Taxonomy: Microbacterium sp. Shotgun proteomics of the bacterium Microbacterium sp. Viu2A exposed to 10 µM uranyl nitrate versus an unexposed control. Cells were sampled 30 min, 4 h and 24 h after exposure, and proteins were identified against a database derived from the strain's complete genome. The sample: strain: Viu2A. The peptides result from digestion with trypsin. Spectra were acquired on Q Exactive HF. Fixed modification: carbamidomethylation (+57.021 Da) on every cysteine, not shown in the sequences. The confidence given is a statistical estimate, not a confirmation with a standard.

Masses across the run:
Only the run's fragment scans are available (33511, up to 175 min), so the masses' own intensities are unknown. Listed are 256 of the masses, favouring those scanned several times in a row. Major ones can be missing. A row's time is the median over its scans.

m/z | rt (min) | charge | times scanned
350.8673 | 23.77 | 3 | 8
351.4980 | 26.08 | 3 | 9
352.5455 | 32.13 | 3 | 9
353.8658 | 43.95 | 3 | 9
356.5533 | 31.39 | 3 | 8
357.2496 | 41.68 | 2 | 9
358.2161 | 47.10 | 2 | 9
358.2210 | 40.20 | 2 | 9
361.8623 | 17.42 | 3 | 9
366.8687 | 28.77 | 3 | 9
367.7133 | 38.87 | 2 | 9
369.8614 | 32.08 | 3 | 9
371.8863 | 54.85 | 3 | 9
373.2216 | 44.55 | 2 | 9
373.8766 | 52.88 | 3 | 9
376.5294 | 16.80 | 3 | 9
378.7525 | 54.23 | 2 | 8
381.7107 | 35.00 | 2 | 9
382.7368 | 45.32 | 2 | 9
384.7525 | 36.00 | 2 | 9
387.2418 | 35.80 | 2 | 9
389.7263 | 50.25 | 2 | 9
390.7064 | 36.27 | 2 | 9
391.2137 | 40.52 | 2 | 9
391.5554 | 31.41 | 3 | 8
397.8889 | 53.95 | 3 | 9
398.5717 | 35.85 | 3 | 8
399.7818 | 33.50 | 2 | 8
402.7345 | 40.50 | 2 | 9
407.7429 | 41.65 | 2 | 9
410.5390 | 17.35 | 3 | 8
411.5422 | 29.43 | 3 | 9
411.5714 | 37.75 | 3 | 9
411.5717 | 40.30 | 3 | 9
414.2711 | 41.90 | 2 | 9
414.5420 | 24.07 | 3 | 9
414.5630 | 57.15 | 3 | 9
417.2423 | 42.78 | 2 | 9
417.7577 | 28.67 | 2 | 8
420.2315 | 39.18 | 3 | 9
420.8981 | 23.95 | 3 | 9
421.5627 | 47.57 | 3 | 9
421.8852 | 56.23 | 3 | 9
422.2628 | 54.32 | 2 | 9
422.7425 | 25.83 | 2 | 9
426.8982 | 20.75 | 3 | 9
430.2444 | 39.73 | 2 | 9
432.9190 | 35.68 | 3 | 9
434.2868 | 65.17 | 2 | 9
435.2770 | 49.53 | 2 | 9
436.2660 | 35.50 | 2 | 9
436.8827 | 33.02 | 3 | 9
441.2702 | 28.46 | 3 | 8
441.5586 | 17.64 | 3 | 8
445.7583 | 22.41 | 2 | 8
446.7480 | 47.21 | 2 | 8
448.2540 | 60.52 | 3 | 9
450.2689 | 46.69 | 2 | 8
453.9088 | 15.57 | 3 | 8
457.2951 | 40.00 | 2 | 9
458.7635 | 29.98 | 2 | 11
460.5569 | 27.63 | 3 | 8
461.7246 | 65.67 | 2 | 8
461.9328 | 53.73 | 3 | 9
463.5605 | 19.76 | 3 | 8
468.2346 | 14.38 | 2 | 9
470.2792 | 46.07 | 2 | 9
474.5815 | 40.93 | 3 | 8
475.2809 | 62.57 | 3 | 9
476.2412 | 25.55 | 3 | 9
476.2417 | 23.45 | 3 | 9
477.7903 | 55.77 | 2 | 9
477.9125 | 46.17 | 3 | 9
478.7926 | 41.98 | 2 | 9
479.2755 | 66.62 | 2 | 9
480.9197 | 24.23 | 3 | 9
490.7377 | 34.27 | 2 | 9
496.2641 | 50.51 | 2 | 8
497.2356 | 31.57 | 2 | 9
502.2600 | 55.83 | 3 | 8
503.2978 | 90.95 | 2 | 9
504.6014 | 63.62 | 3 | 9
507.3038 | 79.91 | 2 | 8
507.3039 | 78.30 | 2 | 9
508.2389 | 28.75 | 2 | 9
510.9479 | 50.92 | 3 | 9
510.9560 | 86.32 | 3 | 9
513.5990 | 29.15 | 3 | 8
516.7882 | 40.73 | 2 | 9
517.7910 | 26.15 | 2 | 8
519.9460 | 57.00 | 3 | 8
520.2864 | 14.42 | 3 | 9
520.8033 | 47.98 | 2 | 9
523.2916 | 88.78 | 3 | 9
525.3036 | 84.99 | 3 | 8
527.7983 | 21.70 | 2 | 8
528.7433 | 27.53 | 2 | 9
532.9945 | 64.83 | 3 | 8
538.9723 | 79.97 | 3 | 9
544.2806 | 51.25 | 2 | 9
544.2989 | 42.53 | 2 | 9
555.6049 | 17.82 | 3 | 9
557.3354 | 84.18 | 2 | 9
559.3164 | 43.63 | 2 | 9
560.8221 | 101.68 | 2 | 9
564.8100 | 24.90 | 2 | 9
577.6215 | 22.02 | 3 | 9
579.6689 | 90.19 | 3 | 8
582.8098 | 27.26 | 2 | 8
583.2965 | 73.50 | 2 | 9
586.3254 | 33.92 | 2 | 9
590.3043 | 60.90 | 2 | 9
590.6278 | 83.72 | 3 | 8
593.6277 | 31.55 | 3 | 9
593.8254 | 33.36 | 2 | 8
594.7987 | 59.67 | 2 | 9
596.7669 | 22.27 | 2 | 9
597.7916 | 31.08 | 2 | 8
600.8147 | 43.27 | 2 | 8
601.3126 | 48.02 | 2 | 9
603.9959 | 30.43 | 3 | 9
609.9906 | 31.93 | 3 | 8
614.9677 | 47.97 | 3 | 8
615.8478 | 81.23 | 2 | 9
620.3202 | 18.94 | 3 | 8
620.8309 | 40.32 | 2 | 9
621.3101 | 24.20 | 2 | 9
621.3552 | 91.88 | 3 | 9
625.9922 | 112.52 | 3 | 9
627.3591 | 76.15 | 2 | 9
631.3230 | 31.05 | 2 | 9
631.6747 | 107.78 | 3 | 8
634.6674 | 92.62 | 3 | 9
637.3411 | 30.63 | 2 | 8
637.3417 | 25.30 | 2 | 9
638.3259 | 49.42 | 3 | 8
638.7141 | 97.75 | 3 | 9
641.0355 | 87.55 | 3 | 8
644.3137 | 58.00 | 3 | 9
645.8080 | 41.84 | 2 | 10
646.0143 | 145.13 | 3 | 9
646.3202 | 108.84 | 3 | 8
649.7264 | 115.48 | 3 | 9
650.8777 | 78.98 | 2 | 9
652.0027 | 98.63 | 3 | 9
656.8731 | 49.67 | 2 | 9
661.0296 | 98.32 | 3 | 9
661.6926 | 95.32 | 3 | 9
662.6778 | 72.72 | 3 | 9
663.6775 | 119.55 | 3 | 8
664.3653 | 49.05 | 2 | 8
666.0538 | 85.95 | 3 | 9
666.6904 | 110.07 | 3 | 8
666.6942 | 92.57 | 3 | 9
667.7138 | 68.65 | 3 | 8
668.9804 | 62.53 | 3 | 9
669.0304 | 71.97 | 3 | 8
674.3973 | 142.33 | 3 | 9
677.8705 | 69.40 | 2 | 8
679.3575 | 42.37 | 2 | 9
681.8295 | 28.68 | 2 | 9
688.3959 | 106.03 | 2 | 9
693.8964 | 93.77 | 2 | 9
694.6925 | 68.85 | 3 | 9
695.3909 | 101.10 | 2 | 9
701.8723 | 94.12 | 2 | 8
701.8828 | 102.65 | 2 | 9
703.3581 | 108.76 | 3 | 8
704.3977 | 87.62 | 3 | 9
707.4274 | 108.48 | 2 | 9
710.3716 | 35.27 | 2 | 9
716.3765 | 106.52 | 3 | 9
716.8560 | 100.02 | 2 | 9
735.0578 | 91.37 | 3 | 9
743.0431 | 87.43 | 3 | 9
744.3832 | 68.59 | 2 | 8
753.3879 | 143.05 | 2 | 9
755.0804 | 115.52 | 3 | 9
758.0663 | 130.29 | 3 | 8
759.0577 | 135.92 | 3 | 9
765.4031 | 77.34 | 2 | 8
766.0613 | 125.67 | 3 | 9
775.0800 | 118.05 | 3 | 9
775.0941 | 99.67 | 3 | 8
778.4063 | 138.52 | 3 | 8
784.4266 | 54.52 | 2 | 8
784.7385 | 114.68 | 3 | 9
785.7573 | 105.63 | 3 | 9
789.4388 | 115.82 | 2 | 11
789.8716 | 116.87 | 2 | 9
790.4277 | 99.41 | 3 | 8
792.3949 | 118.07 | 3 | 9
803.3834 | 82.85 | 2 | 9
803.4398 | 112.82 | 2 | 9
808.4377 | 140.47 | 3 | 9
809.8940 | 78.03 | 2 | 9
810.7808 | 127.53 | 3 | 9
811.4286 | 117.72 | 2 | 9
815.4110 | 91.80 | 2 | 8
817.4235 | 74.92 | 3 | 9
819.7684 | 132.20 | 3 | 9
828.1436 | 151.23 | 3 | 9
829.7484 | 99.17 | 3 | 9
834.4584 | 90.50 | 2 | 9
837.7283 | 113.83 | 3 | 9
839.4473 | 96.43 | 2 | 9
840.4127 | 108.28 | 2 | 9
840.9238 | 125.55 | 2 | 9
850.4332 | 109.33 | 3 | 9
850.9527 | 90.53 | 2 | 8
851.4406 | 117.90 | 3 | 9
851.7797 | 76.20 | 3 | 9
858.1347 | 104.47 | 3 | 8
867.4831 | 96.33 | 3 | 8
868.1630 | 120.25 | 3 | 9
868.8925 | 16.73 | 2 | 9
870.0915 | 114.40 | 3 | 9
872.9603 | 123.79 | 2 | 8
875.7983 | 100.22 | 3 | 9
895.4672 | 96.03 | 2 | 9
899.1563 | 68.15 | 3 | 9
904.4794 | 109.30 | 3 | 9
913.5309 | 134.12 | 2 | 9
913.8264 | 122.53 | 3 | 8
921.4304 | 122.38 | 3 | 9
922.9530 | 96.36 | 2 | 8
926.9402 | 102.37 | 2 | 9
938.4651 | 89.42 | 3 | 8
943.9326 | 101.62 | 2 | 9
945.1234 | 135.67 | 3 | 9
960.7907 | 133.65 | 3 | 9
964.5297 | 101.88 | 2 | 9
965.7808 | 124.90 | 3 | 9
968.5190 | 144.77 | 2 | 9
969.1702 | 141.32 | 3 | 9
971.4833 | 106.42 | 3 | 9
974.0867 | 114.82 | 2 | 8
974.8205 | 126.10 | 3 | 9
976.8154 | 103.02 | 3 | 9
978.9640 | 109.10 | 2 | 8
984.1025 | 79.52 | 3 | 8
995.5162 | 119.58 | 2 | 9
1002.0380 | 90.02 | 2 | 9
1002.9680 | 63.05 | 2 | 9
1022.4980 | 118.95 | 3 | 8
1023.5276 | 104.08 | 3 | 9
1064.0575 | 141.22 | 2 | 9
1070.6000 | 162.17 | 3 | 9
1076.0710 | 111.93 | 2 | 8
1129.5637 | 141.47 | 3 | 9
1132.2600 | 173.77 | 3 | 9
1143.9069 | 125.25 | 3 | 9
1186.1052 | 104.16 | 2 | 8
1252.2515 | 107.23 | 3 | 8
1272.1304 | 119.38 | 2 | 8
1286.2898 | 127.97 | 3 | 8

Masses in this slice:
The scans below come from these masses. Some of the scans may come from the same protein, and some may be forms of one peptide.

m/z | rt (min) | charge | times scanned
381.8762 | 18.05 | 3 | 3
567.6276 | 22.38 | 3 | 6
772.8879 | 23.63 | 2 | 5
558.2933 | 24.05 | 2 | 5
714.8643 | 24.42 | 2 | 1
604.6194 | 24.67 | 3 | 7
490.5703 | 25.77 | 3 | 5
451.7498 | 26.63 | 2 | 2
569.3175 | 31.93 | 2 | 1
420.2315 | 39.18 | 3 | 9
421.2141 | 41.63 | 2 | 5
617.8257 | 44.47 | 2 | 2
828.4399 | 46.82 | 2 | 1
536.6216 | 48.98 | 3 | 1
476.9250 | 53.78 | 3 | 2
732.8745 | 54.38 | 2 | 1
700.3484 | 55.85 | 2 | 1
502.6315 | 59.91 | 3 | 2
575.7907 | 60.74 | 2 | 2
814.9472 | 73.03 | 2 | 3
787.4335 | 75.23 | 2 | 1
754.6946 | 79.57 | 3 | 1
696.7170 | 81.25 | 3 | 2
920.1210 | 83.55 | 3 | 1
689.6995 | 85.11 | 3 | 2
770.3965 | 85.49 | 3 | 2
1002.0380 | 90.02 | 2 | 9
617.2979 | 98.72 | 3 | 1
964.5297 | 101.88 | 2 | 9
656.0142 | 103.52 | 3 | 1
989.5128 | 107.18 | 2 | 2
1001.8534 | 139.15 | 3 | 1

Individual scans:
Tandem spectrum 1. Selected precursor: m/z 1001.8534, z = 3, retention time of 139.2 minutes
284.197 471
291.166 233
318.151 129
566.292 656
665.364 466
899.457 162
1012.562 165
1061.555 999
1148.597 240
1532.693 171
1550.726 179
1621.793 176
Peak labels: 284.20: b3 | 291.17: y3 | 566.29: y5 | 665.36: y6 | 899.46: b10 | 1012.56: b11 | 1061.56: y10 | 1148.60: y11 | 1532.69: y15-H2O | 1550.73: y15 | 1621.79: y16
Likeliest peptide: ALVAGADAVMLGSLLAGTDESPGEIVFQSGK (prob. 0.90)

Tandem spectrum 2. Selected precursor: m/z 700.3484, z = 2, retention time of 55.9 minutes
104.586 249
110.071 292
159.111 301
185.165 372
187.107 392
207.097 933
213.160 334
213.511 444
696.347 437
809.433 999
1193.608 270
Peak labels: 110.07: imm(H) | 159.11: a2 | 185.17: int. VL-CO | 187.11: b2 | 207.10: y2 | 213.16: int. VL | 696.35: b6 | 809.43: b7 | 1193.61: b11
Likeliest peptide: SVLVHCLPEGTTS (prob. 0.90)

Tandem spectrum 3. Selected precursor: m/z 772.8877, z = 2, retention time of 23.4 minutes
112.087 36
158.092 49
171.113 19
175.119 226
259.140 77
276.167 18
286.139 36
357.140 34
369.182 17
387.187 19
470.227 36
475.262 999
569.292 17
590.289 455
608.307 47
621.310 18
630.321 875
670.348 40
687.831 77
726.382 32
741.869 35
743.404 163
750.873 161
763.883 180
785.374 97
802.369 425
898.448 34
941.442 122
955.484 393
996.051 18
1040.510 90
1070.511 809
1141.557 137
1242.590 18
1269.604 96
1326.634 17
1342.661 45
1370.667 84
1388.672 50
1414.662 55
Peak labels: 112.09: imm(R-NH3) | 158.09: y1-NH3 | 171.11: b2 | 175.12: y1 | 259.14: y2-NH3 | 276.17: y2 | 286.14: b3 | 387.19: b4 | 470.23: b5-H2O | 475.26: y4 | 569.29: b6-H2O | 590.29: y5 | 621.31: y11-H2O++ | 630.32: y11++ | 687.83: y12++ | 726.38: b7-NH3 | 743.40: b7 | 763.88: precursor-H2O++ | 802.37: y7 | 941.44: y8-NH3 | 955.48: b9 | 1040.51: y9-NH3 | 1070.51: b10 | 1141.56: b11 | 1269.60: b12 | 1414.66: y13-NH3
Likeliest peptide: IGDTTVRPDDAQTR (prob. 0.99)

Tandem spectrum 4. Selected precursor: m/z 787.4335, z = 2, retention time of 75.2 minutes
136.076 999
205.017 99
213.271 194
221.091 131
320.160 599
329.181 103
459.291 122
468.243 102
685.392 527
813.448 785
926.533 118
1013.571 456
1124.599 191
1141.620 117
Peak labels: 136.08: imm(Y) | 221.09: int. GY | 320.16: b3 | 329.18: y3-NH3 | 459.29: y4 | 468.24: int. PEIQ | 685.39: y6 | 813.45: y8 | 926.53: y9 | 1013.57: y10 | 1124.60: y11-NH3 | 1141.62: y11
Likeliest peptide: VGYIQSLGAPEIQAK (prob. 0.99)

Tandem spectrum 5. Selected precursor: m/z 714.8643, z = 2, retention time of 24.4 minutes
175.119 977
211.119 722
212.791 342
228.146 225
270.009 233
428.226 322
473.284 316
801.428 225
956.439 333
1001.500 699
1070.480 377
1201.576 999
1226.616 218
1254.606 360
Peak labels: 175.12: y1 | 211.12: b2-NH3 | 228.15: b2 | 428.23: b4 | 473.28: y4 | 801.43: y7 | 956.44: b9 | 1001.50: y9 | 1070.48: b10 | 1201.58: y11 | 1226.62: a12 | 1254.61: b12
Likeliest peptide: ARAEAEQAENLAR (prob. 0.99)

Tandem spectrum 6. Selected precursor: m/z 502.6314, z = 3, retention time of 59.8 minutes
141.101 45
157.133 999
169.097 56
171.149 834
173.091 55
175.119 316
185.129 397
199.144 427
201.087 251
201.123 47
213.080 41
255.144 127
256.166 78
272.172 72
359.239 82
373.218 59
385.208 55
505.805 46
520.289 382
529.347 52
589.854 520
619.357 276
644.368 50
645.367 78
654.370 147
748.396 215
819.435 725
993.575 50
Peak labels: 141.10: int. PA-CO | 169.10: int. PA | 171.15: a2 | 175.12: y1 | 199.14: b2 | 359.24: y3 | 505.81: y9++ | 529.35: y5 | 589.85: y11++ | 644.37: y6 | 645.37: y12-H2O++ | 654.37: y12++ | 993.58: y9-NH3
Likeliest peptide: VVEPAPLRDAVIAR (prob. 0.99)
Apparently also in the isolation window: AIAEVFTPR (2+), giving 185.13: b2 | 256.17: b3 | 272.17: y2 | 373.22: y3 | 385.21: b4 | 520.29: y4 | 619.36: y5 | 748.40: y6 | 819.44: y7

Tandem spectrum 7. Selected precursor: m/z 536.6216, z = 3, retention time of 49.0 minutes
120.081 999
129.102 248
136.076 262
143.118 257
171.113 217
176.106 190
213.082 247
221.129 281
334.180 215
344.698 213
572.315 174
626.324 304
Peak labels: 143.12: a2 | 171.11: b2 | 572.32: y5 | 626.32: y6-NH3
Likeliest peptide: GIGEGVAAAAAPAPAQTR (prob. 0.60)

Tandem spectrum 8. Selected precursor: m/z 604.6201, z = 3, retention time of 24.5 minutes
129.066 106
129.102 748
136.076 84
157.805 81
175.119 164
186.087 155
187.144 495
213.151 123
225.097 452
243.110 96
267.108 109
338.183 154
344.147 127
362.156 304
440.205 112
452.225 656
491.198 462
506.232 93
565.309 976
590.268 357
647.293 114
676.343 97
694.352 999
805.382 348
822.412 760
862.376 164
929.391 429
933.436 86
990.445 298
Peak labels: 136.08: imm(Y) | 175.12: y1 | 186.09: int. GQ | 225.10: b2 | 243.11: int. GGQ | 267.11: int. HE | 338.18: y2 | 344.15: b3-H2O | 362.16: b3 | 452.23: y3 | 491.20: b4 | 565.31: y4 | 590.27: b5 | 647.29: b6 | 676.34: y5-H2O | 694.35: y5 | 805.38: y6-NH3 | 822.41: y6 | 862.38: b9 | 933.44: y7-NH3 | 990.45: b10
Likeliest peptide: SHHEVGTGGQQEINYR (prob. 0.99)

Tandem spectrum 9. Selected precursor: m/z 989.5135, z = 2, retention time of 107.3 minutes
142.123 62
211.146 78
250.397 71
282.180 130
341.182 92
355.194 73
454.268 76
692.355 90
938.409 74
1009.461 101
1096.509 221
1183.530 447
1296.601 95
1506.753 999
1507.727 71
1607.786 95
Peak labels: 211.15: int. PL | 282.18: b3-H2O | 454.27: b5-H2O | 692.36: y6 | 938.41: y8 | 1009.46: y9 | 1096.51: y10 | 1183.53: y11 | 1296.60: y12 | 1506.75: y14 | 1607.79: y15
Likeliest peptide: ISVATPLLSSAMDTVTESR (prob. 0.90)

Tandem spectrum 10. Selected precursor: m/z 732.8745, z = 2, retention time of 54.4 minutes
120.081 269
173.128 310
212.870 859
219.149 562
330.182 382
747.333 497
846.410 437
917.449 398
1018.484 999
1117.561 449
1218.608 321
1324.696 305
Peak labels: 120.08: imm(F) | 219.15: a2 | 330.18: b3-H2O | 747.33: y7 | 846.41: y8 | 917.45: y9 | 1018.48: y10 | 1117.56: y11 | 1218.61: y12
Likeliest peptide: FVTVTAVTGNENGR (prob. 0.90)

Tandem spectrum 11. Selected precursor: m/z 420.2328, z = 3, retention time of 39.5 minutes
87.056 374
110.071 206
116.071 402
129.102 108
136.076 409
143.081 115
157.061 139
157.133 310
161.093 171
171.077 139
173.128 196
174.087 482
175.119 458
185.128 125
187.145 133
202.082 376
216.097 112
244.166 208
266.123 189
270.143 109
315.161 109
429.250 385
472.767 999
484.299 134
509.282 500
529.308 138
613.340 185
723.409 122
Peak labels: 87.06: a1 | 174.09: a2 | 175.12: y1 | 202.08: b2 | 216.10: int. SGA | 315.16: b3 | 429.25: y8++ | 472.77: y9++ | 484.30: y4-NH3 | 529.31: y10++ | 613.34: y5-NH3
Likeliest peptide: NSLSGAVEAVRR (prob. 0.90)

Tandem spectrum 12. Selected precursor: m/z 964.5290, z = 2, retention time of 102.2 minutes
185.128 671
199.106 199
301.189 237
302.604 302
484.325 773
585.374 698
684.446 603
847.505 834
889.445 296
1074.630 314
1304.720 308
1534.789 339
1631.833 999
Peak labels: 185.13: b2 | 199.11: int. PT | 484.33: y4 | 585.37: y5 | 684.45: y6 | 847.51: y7 | 1074.63: y9
Likeliest peptide: LALPTENDNLYVTPLVR (prob. 0.90)

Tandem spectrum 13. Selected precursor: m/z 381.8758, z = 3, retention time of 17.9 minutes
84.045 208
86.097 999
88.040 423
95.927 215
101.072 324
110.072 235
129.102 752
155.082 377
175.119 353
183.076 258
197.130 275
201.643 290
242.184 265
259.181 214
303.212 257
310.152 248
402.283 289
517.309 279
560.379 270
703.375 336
Peak labels: 84.05: imm(Q-NH3) | 86.10: imm(L/I) | 88.04: imm(D) | 101.07: a1 | 175.12: y1 | 183.08: b2-NH3 | 201.64: y3++ | 303.21: y2 | 310.15: b3-H2O | 402.28: y3 | 517.31: y4 | 703.38: y6
Likeliest peptide: QAQLDADVKR (prob. 0.99)

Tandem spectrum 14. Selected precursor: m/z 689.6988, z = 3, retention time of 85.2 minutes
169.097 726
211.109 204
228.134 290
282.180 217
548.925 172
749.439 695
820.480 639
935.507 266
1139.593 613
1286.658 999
Peak labels: 169.10: int. PA | 211.11: b2-NH3 | 228.13: b2 | 282.18: int. PAI | 749.44: y6 | 820.48: y7 | 935.51: y8 | 1139.59: y10 | 1286.66: y11
Likeliest peptide: LNTGNPAIFGFDAPHQIVR (prob. 0.90)

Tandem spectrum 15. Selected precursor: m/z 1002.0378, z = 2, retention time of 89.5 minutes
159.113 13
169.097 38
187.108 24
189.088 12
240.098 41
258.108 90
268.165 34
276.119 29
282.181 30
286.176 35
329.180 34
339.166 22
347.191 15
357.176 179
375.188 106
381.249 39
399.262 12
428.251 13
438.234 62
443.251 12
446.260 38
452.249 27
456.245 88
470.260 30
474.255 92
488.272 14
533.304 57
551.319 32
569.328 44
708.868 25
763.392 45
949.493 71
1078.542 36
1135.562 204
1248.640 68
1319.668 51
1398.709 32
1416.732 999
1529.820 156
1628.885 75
Peak labels: 159.11: int. SV-CO | 169.10: int. PA | 187.11: int. SV | 189.09: b2 | 258.11: b3-H2O | 268.17: int. SVV-H2O | 276.12: b3 | 282.18: int. LPA | 286.18: int. SVV | 347.19: a4 | 357.18: b4-H2O | 375.19: b4 | 381.25: int. VLPA | 399.26: int. SVVL | 446.26: a5 | 456.25: b5-H2O | 474.26: b5 | 533.30: y5 | 569.33: b6-H2O | 708.87: y14++ | 763.39: y7 | 949.49: y9 | 1078.54: y10 | 1135.56: y11 | 1248.64: y12 | 1319.67: y13 | 1398.71: y14-H2O | 1416.73: y14 | 1529.82: y15 | 1628.89: y16
Likeliest peptide: STSVVLPALGESVTEGTVTR (prob. 0.99)

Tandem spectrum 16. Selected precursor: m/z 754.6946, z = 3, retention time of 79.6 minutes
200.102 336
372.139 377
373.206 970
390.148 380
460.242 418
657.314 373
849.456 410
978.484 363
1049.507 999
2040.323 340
Peak labels: 200.10: int. AQ | 372.14: b3-H2O | 373.21: y3 | 390.15: b3 | 460.24: y4 | 657.31: b6 | 978.48: y8 | 1049.51: y9
Likeliest peptide: DHHPAVDLEAQAELFESPEK (prob. 0.90)

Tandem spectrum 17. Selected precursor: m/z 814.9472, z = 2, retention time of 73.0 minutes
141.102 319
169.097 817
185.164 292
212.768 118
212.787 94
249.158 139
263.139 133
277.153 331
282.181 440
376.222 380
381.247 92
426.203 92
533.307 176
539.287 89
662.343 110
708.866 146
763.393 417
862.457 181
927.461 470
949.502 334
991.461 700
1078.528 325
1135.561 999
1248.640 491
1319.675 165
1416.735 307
Compared with scan 15, the neutral mass is about 374.18 Da lighter. Shared peaks include scan 15's y7, y9, y10, y11, y12, y13, y14 and y14++.
Peak labels: 141.10: int. PA-CO | 169.10: int. PA | 185.16: a2 | 282.18: int. LPA | 381.25: b4 | 533.31: y5 | 662.34: y6 | 708.87: y14++ | 763.39: y7 | 862.46: y8 | 949.50: y9 | 1078.53: y10 | 1135.56: y11 | 1248.64: y12 | 1319.68: y13 | 1416.74: y14
Likeliest peptide: VLPALGESVTEGTVTR (prob. 0.99)

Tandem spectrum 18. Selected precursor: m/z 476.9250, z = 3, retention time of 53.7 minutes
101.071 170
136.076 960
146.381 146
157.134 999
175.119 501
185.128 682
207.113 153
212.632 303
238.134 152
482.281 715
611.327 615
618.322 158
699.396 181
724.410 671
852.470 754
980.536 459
Peak labels: 101.07: imm(Q) | 136.08: imm(Y) | 157.13: a2 | 175.12: y1 | 185.13: b2 | 482.28: y4 | 611.33: y5 | 724.41: y6 | 852.47: y8 | 980.54: y9
Likeliest peptide: IAYTQGALEGLHR (prob. 0.99)

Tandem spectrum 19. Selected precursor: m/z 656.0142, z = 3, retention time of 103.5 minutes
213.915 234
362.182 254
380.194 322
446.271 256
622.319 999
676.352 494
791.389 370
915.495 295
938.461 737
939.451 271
Peak labels: 362.18: b3-H2O | 380.19: b3 | 446.27: y4 | 622.32: b5 | 676.35: y6 | 791.39: y7 | 915.50: b8 | 938.46: y8
Likeliest peptide: ELHLEPPVIFDTELASR (prob. 0.90)

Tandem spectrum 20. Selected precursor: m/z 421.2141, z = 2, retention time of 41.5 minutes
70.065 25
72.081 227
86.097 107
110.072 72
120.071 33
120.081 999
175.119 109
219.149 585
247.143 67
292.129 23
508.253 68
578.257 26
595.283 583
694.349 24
Peak labels: 72.08: imm(V) | 120.08: imm(F) | 175.12: y1 | 219.15: a2 | 247.14: b2 | 292.13: int. SGF | 508.25: y4 | 578.26: y5-NH3 | 595.28: y5 | 694.35: y6
Likeliest peptide: FVSGFER (prob. 0.99)

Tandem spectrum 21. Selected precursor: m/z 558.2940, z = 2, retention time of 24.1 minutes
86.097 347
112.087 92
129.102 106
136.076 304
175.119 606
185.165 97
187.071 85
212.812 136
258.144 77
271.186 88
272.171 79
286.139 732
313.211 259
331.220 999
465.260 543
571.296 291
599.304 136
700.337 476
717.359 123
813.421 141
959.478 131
Peak labels: 86.10: imm(L/I) | 112.09: imm(R-NH3) | 175.12: y1 | 187.07: b2 | 258.14: a3 | 286.14: b3 | 313.21: y2-H2O | 331.22: y2 | 465.26: y8++ | 571.30: y5-NH3 | 599.30: b6 | 700.34: y6-NH3 | 717.36: y6 | 813.42: y7-NH3
Likeliest peptide: ADVIEAADRR (prob. 0.99)

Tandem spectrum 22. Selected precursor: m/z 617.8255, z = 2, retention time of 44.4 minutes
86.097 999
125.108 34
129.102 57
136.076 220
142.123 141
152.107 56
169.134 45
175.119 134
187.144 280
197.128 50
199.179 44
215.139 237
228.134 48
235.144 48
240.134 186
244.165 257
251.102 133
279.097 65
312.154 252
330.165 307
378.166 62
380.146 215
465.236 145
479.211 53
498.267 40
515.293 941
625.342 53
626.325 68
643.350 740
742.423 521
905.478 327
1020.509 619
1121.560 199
Peak labels: 86.10: imm(L/I) | 136.08: imm(Y) | 175.12: y1 | 187.14: a2 | 197.13: b2-H2O | 215.14: b2 | 228.13: int. VQ | 251.10: int. DY-CO | 279.10: int. DY | 312.15: b3-H2O | 330.17: b3 | 378.17: int. DYV | 380.15: int. TDY | 479.21: int. TDYV | 498.27: y5-NH3 | 515.29: y5 | 625.34: y6-H2O | 626.33: y6-NH3 | 643.35: y6 | 742.42: y7 | 905.48: y8 | 1020.51: y9 | 1121.56: y10
Likeliest peptide: LTDYVQPSGVR (prob. 0.99)

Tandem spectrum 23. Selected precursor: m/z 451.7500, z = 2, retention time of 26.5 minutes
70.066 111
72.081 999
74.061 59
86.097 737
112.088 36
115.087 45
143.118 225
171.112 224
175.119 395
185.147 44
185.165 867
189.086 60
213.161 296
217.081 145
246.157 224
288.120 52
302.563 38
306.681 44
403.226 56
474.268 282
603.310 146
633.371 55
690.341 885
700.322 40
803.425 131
Peak labels: 72.08: imm(V) | 86.10: imm(L/I) | 112.09: imm(R-NH3) | 143.12: int. AV-CO | 171.11: int. AV | 175.12: y1 | 185.17: a2 | 189.09: int. SE-CO | 213.16: b2 | 217.08: int. SE | 288.12: int. SEA | 403.23: y3 | 474.27: y4 | 603.31: y5 | 690.34: y6 | 803.43: y7
Likeliest peptide: VLSEAVER (prob. 0.99)

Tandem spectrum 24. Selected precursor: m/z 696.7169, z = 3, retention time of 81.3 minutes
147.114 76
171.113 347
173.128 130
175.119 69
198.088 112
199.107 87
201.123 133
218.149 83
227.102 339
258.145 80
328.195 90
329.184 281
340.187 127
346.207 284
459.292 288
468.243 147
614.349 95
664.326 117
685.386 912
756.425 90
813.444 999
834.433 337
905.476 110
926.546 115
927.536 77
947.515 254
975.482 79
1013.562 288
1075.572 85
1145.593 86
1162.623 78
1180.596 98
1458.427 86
Against scan 4, this peptide measures about 514.28 Da heavier. The peaks in common include that scan's y4, y6, y8 and y10. Moved by the same mass: scan 4's b3 to 834.43 (b8 here).
Peak labels: 147.11: y1 | 171.11: b2 | 199.11: int. PE-CO | 201.12: y2-NH3 | 218.15: y2 | 227.10: int. PE | 258.15: b5++ | 328.20: y3-H2O | 329.18: y3-NH3 | 340.19: int. PEI | 346.21: y3 | 459.29: y4 | 468.24: int. PEIQ | 614.35: b6 | 685.39: y6 | 756.43: y7 | 813.44: y8 | 834.43: b8 | 947.52: b9 | 1013.56: y10 | 1075.57: b10 | 1145.59: b11-NH3 | 1162.62: b11
Likeliest peptide: GITDKVGYIQSLGAPEIQAK (prob. 0.99)

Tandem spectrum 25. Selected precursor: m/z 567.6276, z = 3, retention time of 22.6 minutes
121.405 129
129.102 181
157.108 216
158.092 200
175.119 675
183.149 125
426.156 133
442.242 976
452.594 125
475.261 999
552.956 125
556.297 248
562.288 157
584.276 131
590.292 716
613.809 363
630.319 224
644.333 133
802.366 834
Against scan 3, the neutral mass is about 156.10 Da heavier. The peaks in common include that scan's y1, y4, y5, y7 and y11++. Moved by the same mass: that scan's b3 to 442.24 (b4 here).
Peak labels: 157.11: y1-H2O | 158.09: y1-NH3 | 175.12: y1 | 442.24: b4 | 475.26: y4 | 556.30: b10++ | 590.29: y5 | 613.81: b11++ | 630.32: y11++ | 644.33: b6 | 802.37: y7
Likeliest peptide: RIGDTTVRPDDAQTR (prob. 0.90)

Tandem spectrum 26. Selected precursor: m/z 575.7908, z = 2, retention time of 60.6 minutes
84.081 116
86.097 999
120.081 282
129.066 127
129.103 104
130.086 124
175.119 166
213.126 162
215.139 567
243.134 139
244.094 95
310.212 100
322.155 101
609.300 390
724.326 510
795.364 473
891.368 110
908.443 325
Peak labels: 86.10: imm(L/I) | 175.12: y1 | 215.14: a2 | 243.13: b2 | 609.30: y5 | 724.33: y6 | 795.36: y7 | 908.44: y8
Likeliest peptide: ELLADYAAER (prob. 0.99)

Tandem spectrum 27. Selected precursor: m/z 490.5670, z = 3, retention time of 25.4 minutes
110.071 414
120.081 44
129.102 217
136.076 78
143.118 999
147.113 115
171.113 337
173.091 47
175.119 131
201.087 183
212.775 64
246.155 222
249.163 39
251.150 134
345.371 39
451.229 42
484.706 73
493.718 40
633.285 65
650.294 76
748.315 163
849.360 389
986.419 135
Peak labels: 110.07: imm(H) | 143.12: a2 | 171.11: b2 | 173.09: int. AE-CO | 175.12: y1 | 201.09: int. AE | 246.16: y2 | 251.15: int. LH | 451.23: int. AELH | 484.71: y8-H2O++ | 493.72: y8++ | 633.29: y5 | 650.29: y11++ | 748.32: y6 | 849.36: y7 | 986.42: y8
Likeliest peptide: AVAELHTDEEEAR (prob. 0.99)

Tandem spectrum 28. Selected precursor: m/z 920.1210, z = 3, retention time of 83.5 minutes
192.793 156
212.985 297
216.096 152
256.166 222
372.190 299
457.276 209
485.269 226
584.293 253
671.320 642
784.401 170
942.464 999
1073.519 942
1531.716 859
Peak labels: 216.10: int. SQ | 256.17: int. GVV | 457.28: a5 | 485.27: b5 | 584.29: y6 | 671.32: y7 | 784.40: y8 | 942.46: y10 | 1073.52: y11 | 1531.72: y17
Likeliest peptide: ISQGVVVGDGSDIGGGSSIMGTLSGGGTHR (prob. 0.60)

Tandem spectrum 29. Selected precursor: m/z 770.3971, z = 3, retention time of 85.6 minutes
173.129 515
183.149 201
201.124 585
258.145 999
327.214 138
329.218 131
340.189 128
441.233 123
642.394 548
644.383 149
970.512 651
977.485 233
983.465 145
Peak labels: 173.13: a2 | 201.12: b2 | 258.15: b3 | 340.19: int. PIE | 441.23: int. PIET | 644.38: y5 | 970.51: y8
Likeliest peptide: SLGVPIETIGDAADPNDLREAR (prob. 0.60)

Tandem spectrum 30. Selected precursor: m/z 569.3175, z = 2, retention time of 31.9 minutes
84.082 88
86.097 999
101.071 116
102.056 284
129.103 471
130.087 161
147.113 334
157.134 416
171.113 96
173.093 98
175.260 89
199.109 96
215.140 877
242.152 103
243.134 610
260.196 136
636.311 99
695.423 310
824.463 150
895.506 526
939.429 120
Peak labels: 84.08: imm(K-NH3) | 86.10: imm(L/I) | 101.07: imm(Q) | 102.06: imm(E) | 129.10: y1-H2O | 130.09: y1-NH3 | 147.11: y1 | 215.14: a2 | 242.15: int. QI | 243.13: b2 | 260.20: y2 | 695.42: y6 | 824.46: y7 | 895.51: y8
Likeliest peptide: LEAEGHQILK (prob. 0.99)

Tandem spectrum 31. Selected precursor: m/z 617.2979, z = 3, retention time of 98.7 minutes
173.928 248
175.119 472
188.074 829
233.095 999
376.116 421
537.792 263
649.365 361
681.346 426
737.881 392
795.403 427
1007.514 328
Peak labels: 175.12: y1 | 233.10: a2 | 376.12: b3 | 537.79: y9++ | 681.35: y12++ | 737.88: y13++ | 795.40: y14++
Likeliest peptide: MEDLSAEERELAAMVR (prob. 0.90)

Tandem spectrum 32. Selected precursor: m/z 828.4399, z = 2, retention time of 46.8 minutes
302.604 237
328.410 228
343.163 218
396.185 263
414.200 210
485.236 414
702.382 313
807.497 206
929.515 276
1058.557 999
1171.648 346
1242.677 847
Peak labels: 343.16: b4 | 396.19: b5-H2O | 414.20: b5 | 485.24: b6 | 702.38: y6 | 929.52: y8 | 1058.56: y9 | 1171.65: y10 | 1242.68: y11
Likeliest peptide: AAEAAAIEQVKQAEAR (prob. 0.90)

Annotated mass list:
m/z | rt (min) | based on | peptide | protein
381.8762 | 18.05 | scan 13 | QAQLDADVKR | Flotillin (A0A4Y4BDU8)
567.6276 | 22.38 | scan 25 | RIGDTTVRPDDAQTR | rpmD
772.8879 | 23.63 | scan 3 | IGDTTVRPDDAQTR | rpmD
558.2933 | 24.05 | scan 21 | ADVIEAADRR | argF
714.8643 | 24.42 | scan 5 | ARAEAEQAENLAR | Flotillin (A0A4Y4BDU8)
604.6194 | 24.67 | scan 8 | SHHEVGTGGQQEINYR | glnA
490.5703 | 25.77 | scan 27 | AVAELHTDEEEAR | WYL domain-containing protein (A0AAD3X508)
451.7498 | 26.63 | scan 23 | VLSEAVER | alanine transaminase (A0AAD3ZZD8)
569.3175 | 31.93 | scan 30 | LEAEGHQILK | alanine transaminase (A0AAD3ZZD8)
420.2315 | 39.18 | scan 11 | NSLSGAVEAVRR | dapD
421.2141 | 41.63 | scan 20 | FVSGFER | guaB
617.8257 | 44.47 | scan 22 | LTDYVQPSGVR | dapD
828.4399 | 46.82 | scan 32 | AAEAAAIEQVKQAEAR | Flotillin (A0A4Y4BDU8)
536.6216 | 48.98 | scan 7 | GIGEGVAAAAAPAPAQTR (uncertain) | Flotillin (A0A4Y4BDU8), if the peptide is right
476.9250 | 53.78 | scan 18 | IAYTQGALEGLHR | Glycoside hydrolase family 1 protein (A0AAD3X3M7)
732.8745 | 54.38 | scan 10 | FVTVTAVTGNENGR | Acyl-CoA dehydrogenase family protein (A0ACD4B1F0)
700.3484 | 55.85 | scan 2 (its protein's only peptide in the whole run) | SVLVHCLPEGTTS | MaoC-like dehydratase (A0A4Y4B2G9) (rests on one peptide)
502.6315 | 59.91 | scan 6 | VVEPAPLRDAVIAR | WYL domain-containing protein (A0AAD3X508)
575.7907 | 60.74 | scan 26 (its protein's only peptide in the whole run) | ELLADYAAER | sigR (rests on one peptide)
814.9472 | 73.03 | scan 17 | VLPALGESVTEGTVTR | Dihydrolipoamide acetyltransferase component of pyruvate dehydrogenase complex (A0A4Y4BAF7)
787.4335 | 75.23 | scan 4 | VGYIQSLGAPEIQAK | Flotillin (A0A4Y4BDU8)
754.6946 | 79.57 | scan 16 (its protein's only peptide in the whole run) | DHHPAVDLEAQAELFESPEK | Enoyl-CoA hydratase/isomerase family protein (A0ACD4B965) (rests on one peptide)
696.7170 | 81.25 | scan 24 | GITDKVGYIQSLGAPEIQAK | Flotillin (A0A4Y4BDU8)
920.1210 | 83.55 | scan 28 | ISQGVVVGDGSDIGGGSSIMGTLSGGGTHR (uncertain) | dapD, if the peptide is right
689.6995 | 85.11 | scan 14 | LNTGNPAIFGFDAPHQIVR | alanine transaminase (A0AAD3ZZD8)
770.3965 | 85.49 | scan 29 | SLGVPIETIGDAADPNDLREAR (uncertain) | WYL domain-containing protein (A0AAD3X508), if the peptide is right
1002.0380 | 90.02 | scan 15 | STSVVLPALGESVTEGTVTR | Dihydrolipoamide acetyltransferase component of pyruvate dehydrogenase complex (A0A4Y4BAF7)
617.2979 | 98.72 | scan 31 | MEDLSAEERELAAMVR | Acyl-CoA dehydrogenase family protein (A0ACD4B1F0)
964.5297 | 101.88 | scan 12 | LALPTENDNLYVTPLVR | Dihydrolipoamide acetyltransferase component of pyruvate dehydrogenase complex (A0A4Y4BAF7)
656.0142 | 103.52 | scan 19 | ELHLEPPVIFDTELASR | 3'-5' exonuclease (A0A4Y4B8M2)
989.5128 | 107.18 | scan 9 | ISVATPLLSSAMDTVTESR | guaB
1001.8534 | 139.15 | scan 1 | ALVAGADAVMLGSLLAGTDESPGEIVFQSGK | guaB

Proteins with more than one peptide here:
- Scans 1, 9 and 20: 3 peptides of IMP dehydrogenase (guaB, A0ACD4B9H0, Microbacterium maritypicum). These scans cover residues 41-59, 144-150 and 357-387 of its 500 residues.
- Scans 3 and 25: 2 peptides of 50S ribosomal protein L30 (rpmD, A0ACD4B4B2, Microbacterium maritypicum). These scans cover residues 31-45 of its 61 residues.
- Scans 4, 5, 13, 24 and 32: 5 peptides of Flotillin (MLI01_29580, A0A4Y4BDU8, Microbacterium maritypicum). These scans cover residues 202-221, 268-280, 296-305 and 328-343 of its 534 residues. Scan 7 may belong here too.
- Scans 6 and 27: 2 peptides of WYL domain-containing protein (F6W70_08145, A0AAD3X508, Microbacterium maritypicum). These scans cover residues 302-315 and 318-330 of its 330 residues. Scan 29 may belong here too.
- Scans 10 and 31: 2 peptides of Acyl-CoA dehydrogenase family protein (NMQ05_09255, A0ACD4B1F0, Microbacterium maritypicum). These scans cover residues 1-16 and 166-179 of its 382 residues.
- Scans 11 and 22: 2 peptides of 2,3,4,5-tetrahydropyridine-2,6-dicarboxylate N-succinyltransferase (dapD, A0AAD3ZZT7, Microbacterium maritypicum). These scans cover residues 144-154 and 293-304 of its 317 residues. Scan 28 may belong here too.
- Scans 12, 15 and 17: 3 peptides of Dihydrolipoamide acetyltransferase component of pyruvate dehydrogenase complex (MLI01_19820, A0A4Y4BAF7, Microbacterium maritypicum). These scans cover residues 2-21 and 283-299 of its 588 residues.
- Scans 14, 23 and 30: 3 peptides of alanine transaminase (F6W70_06010, A0AAD3ZZD8, Microbacterium maritypicum). These scans cover residues 31-59 and 391-398 of its 408 residues.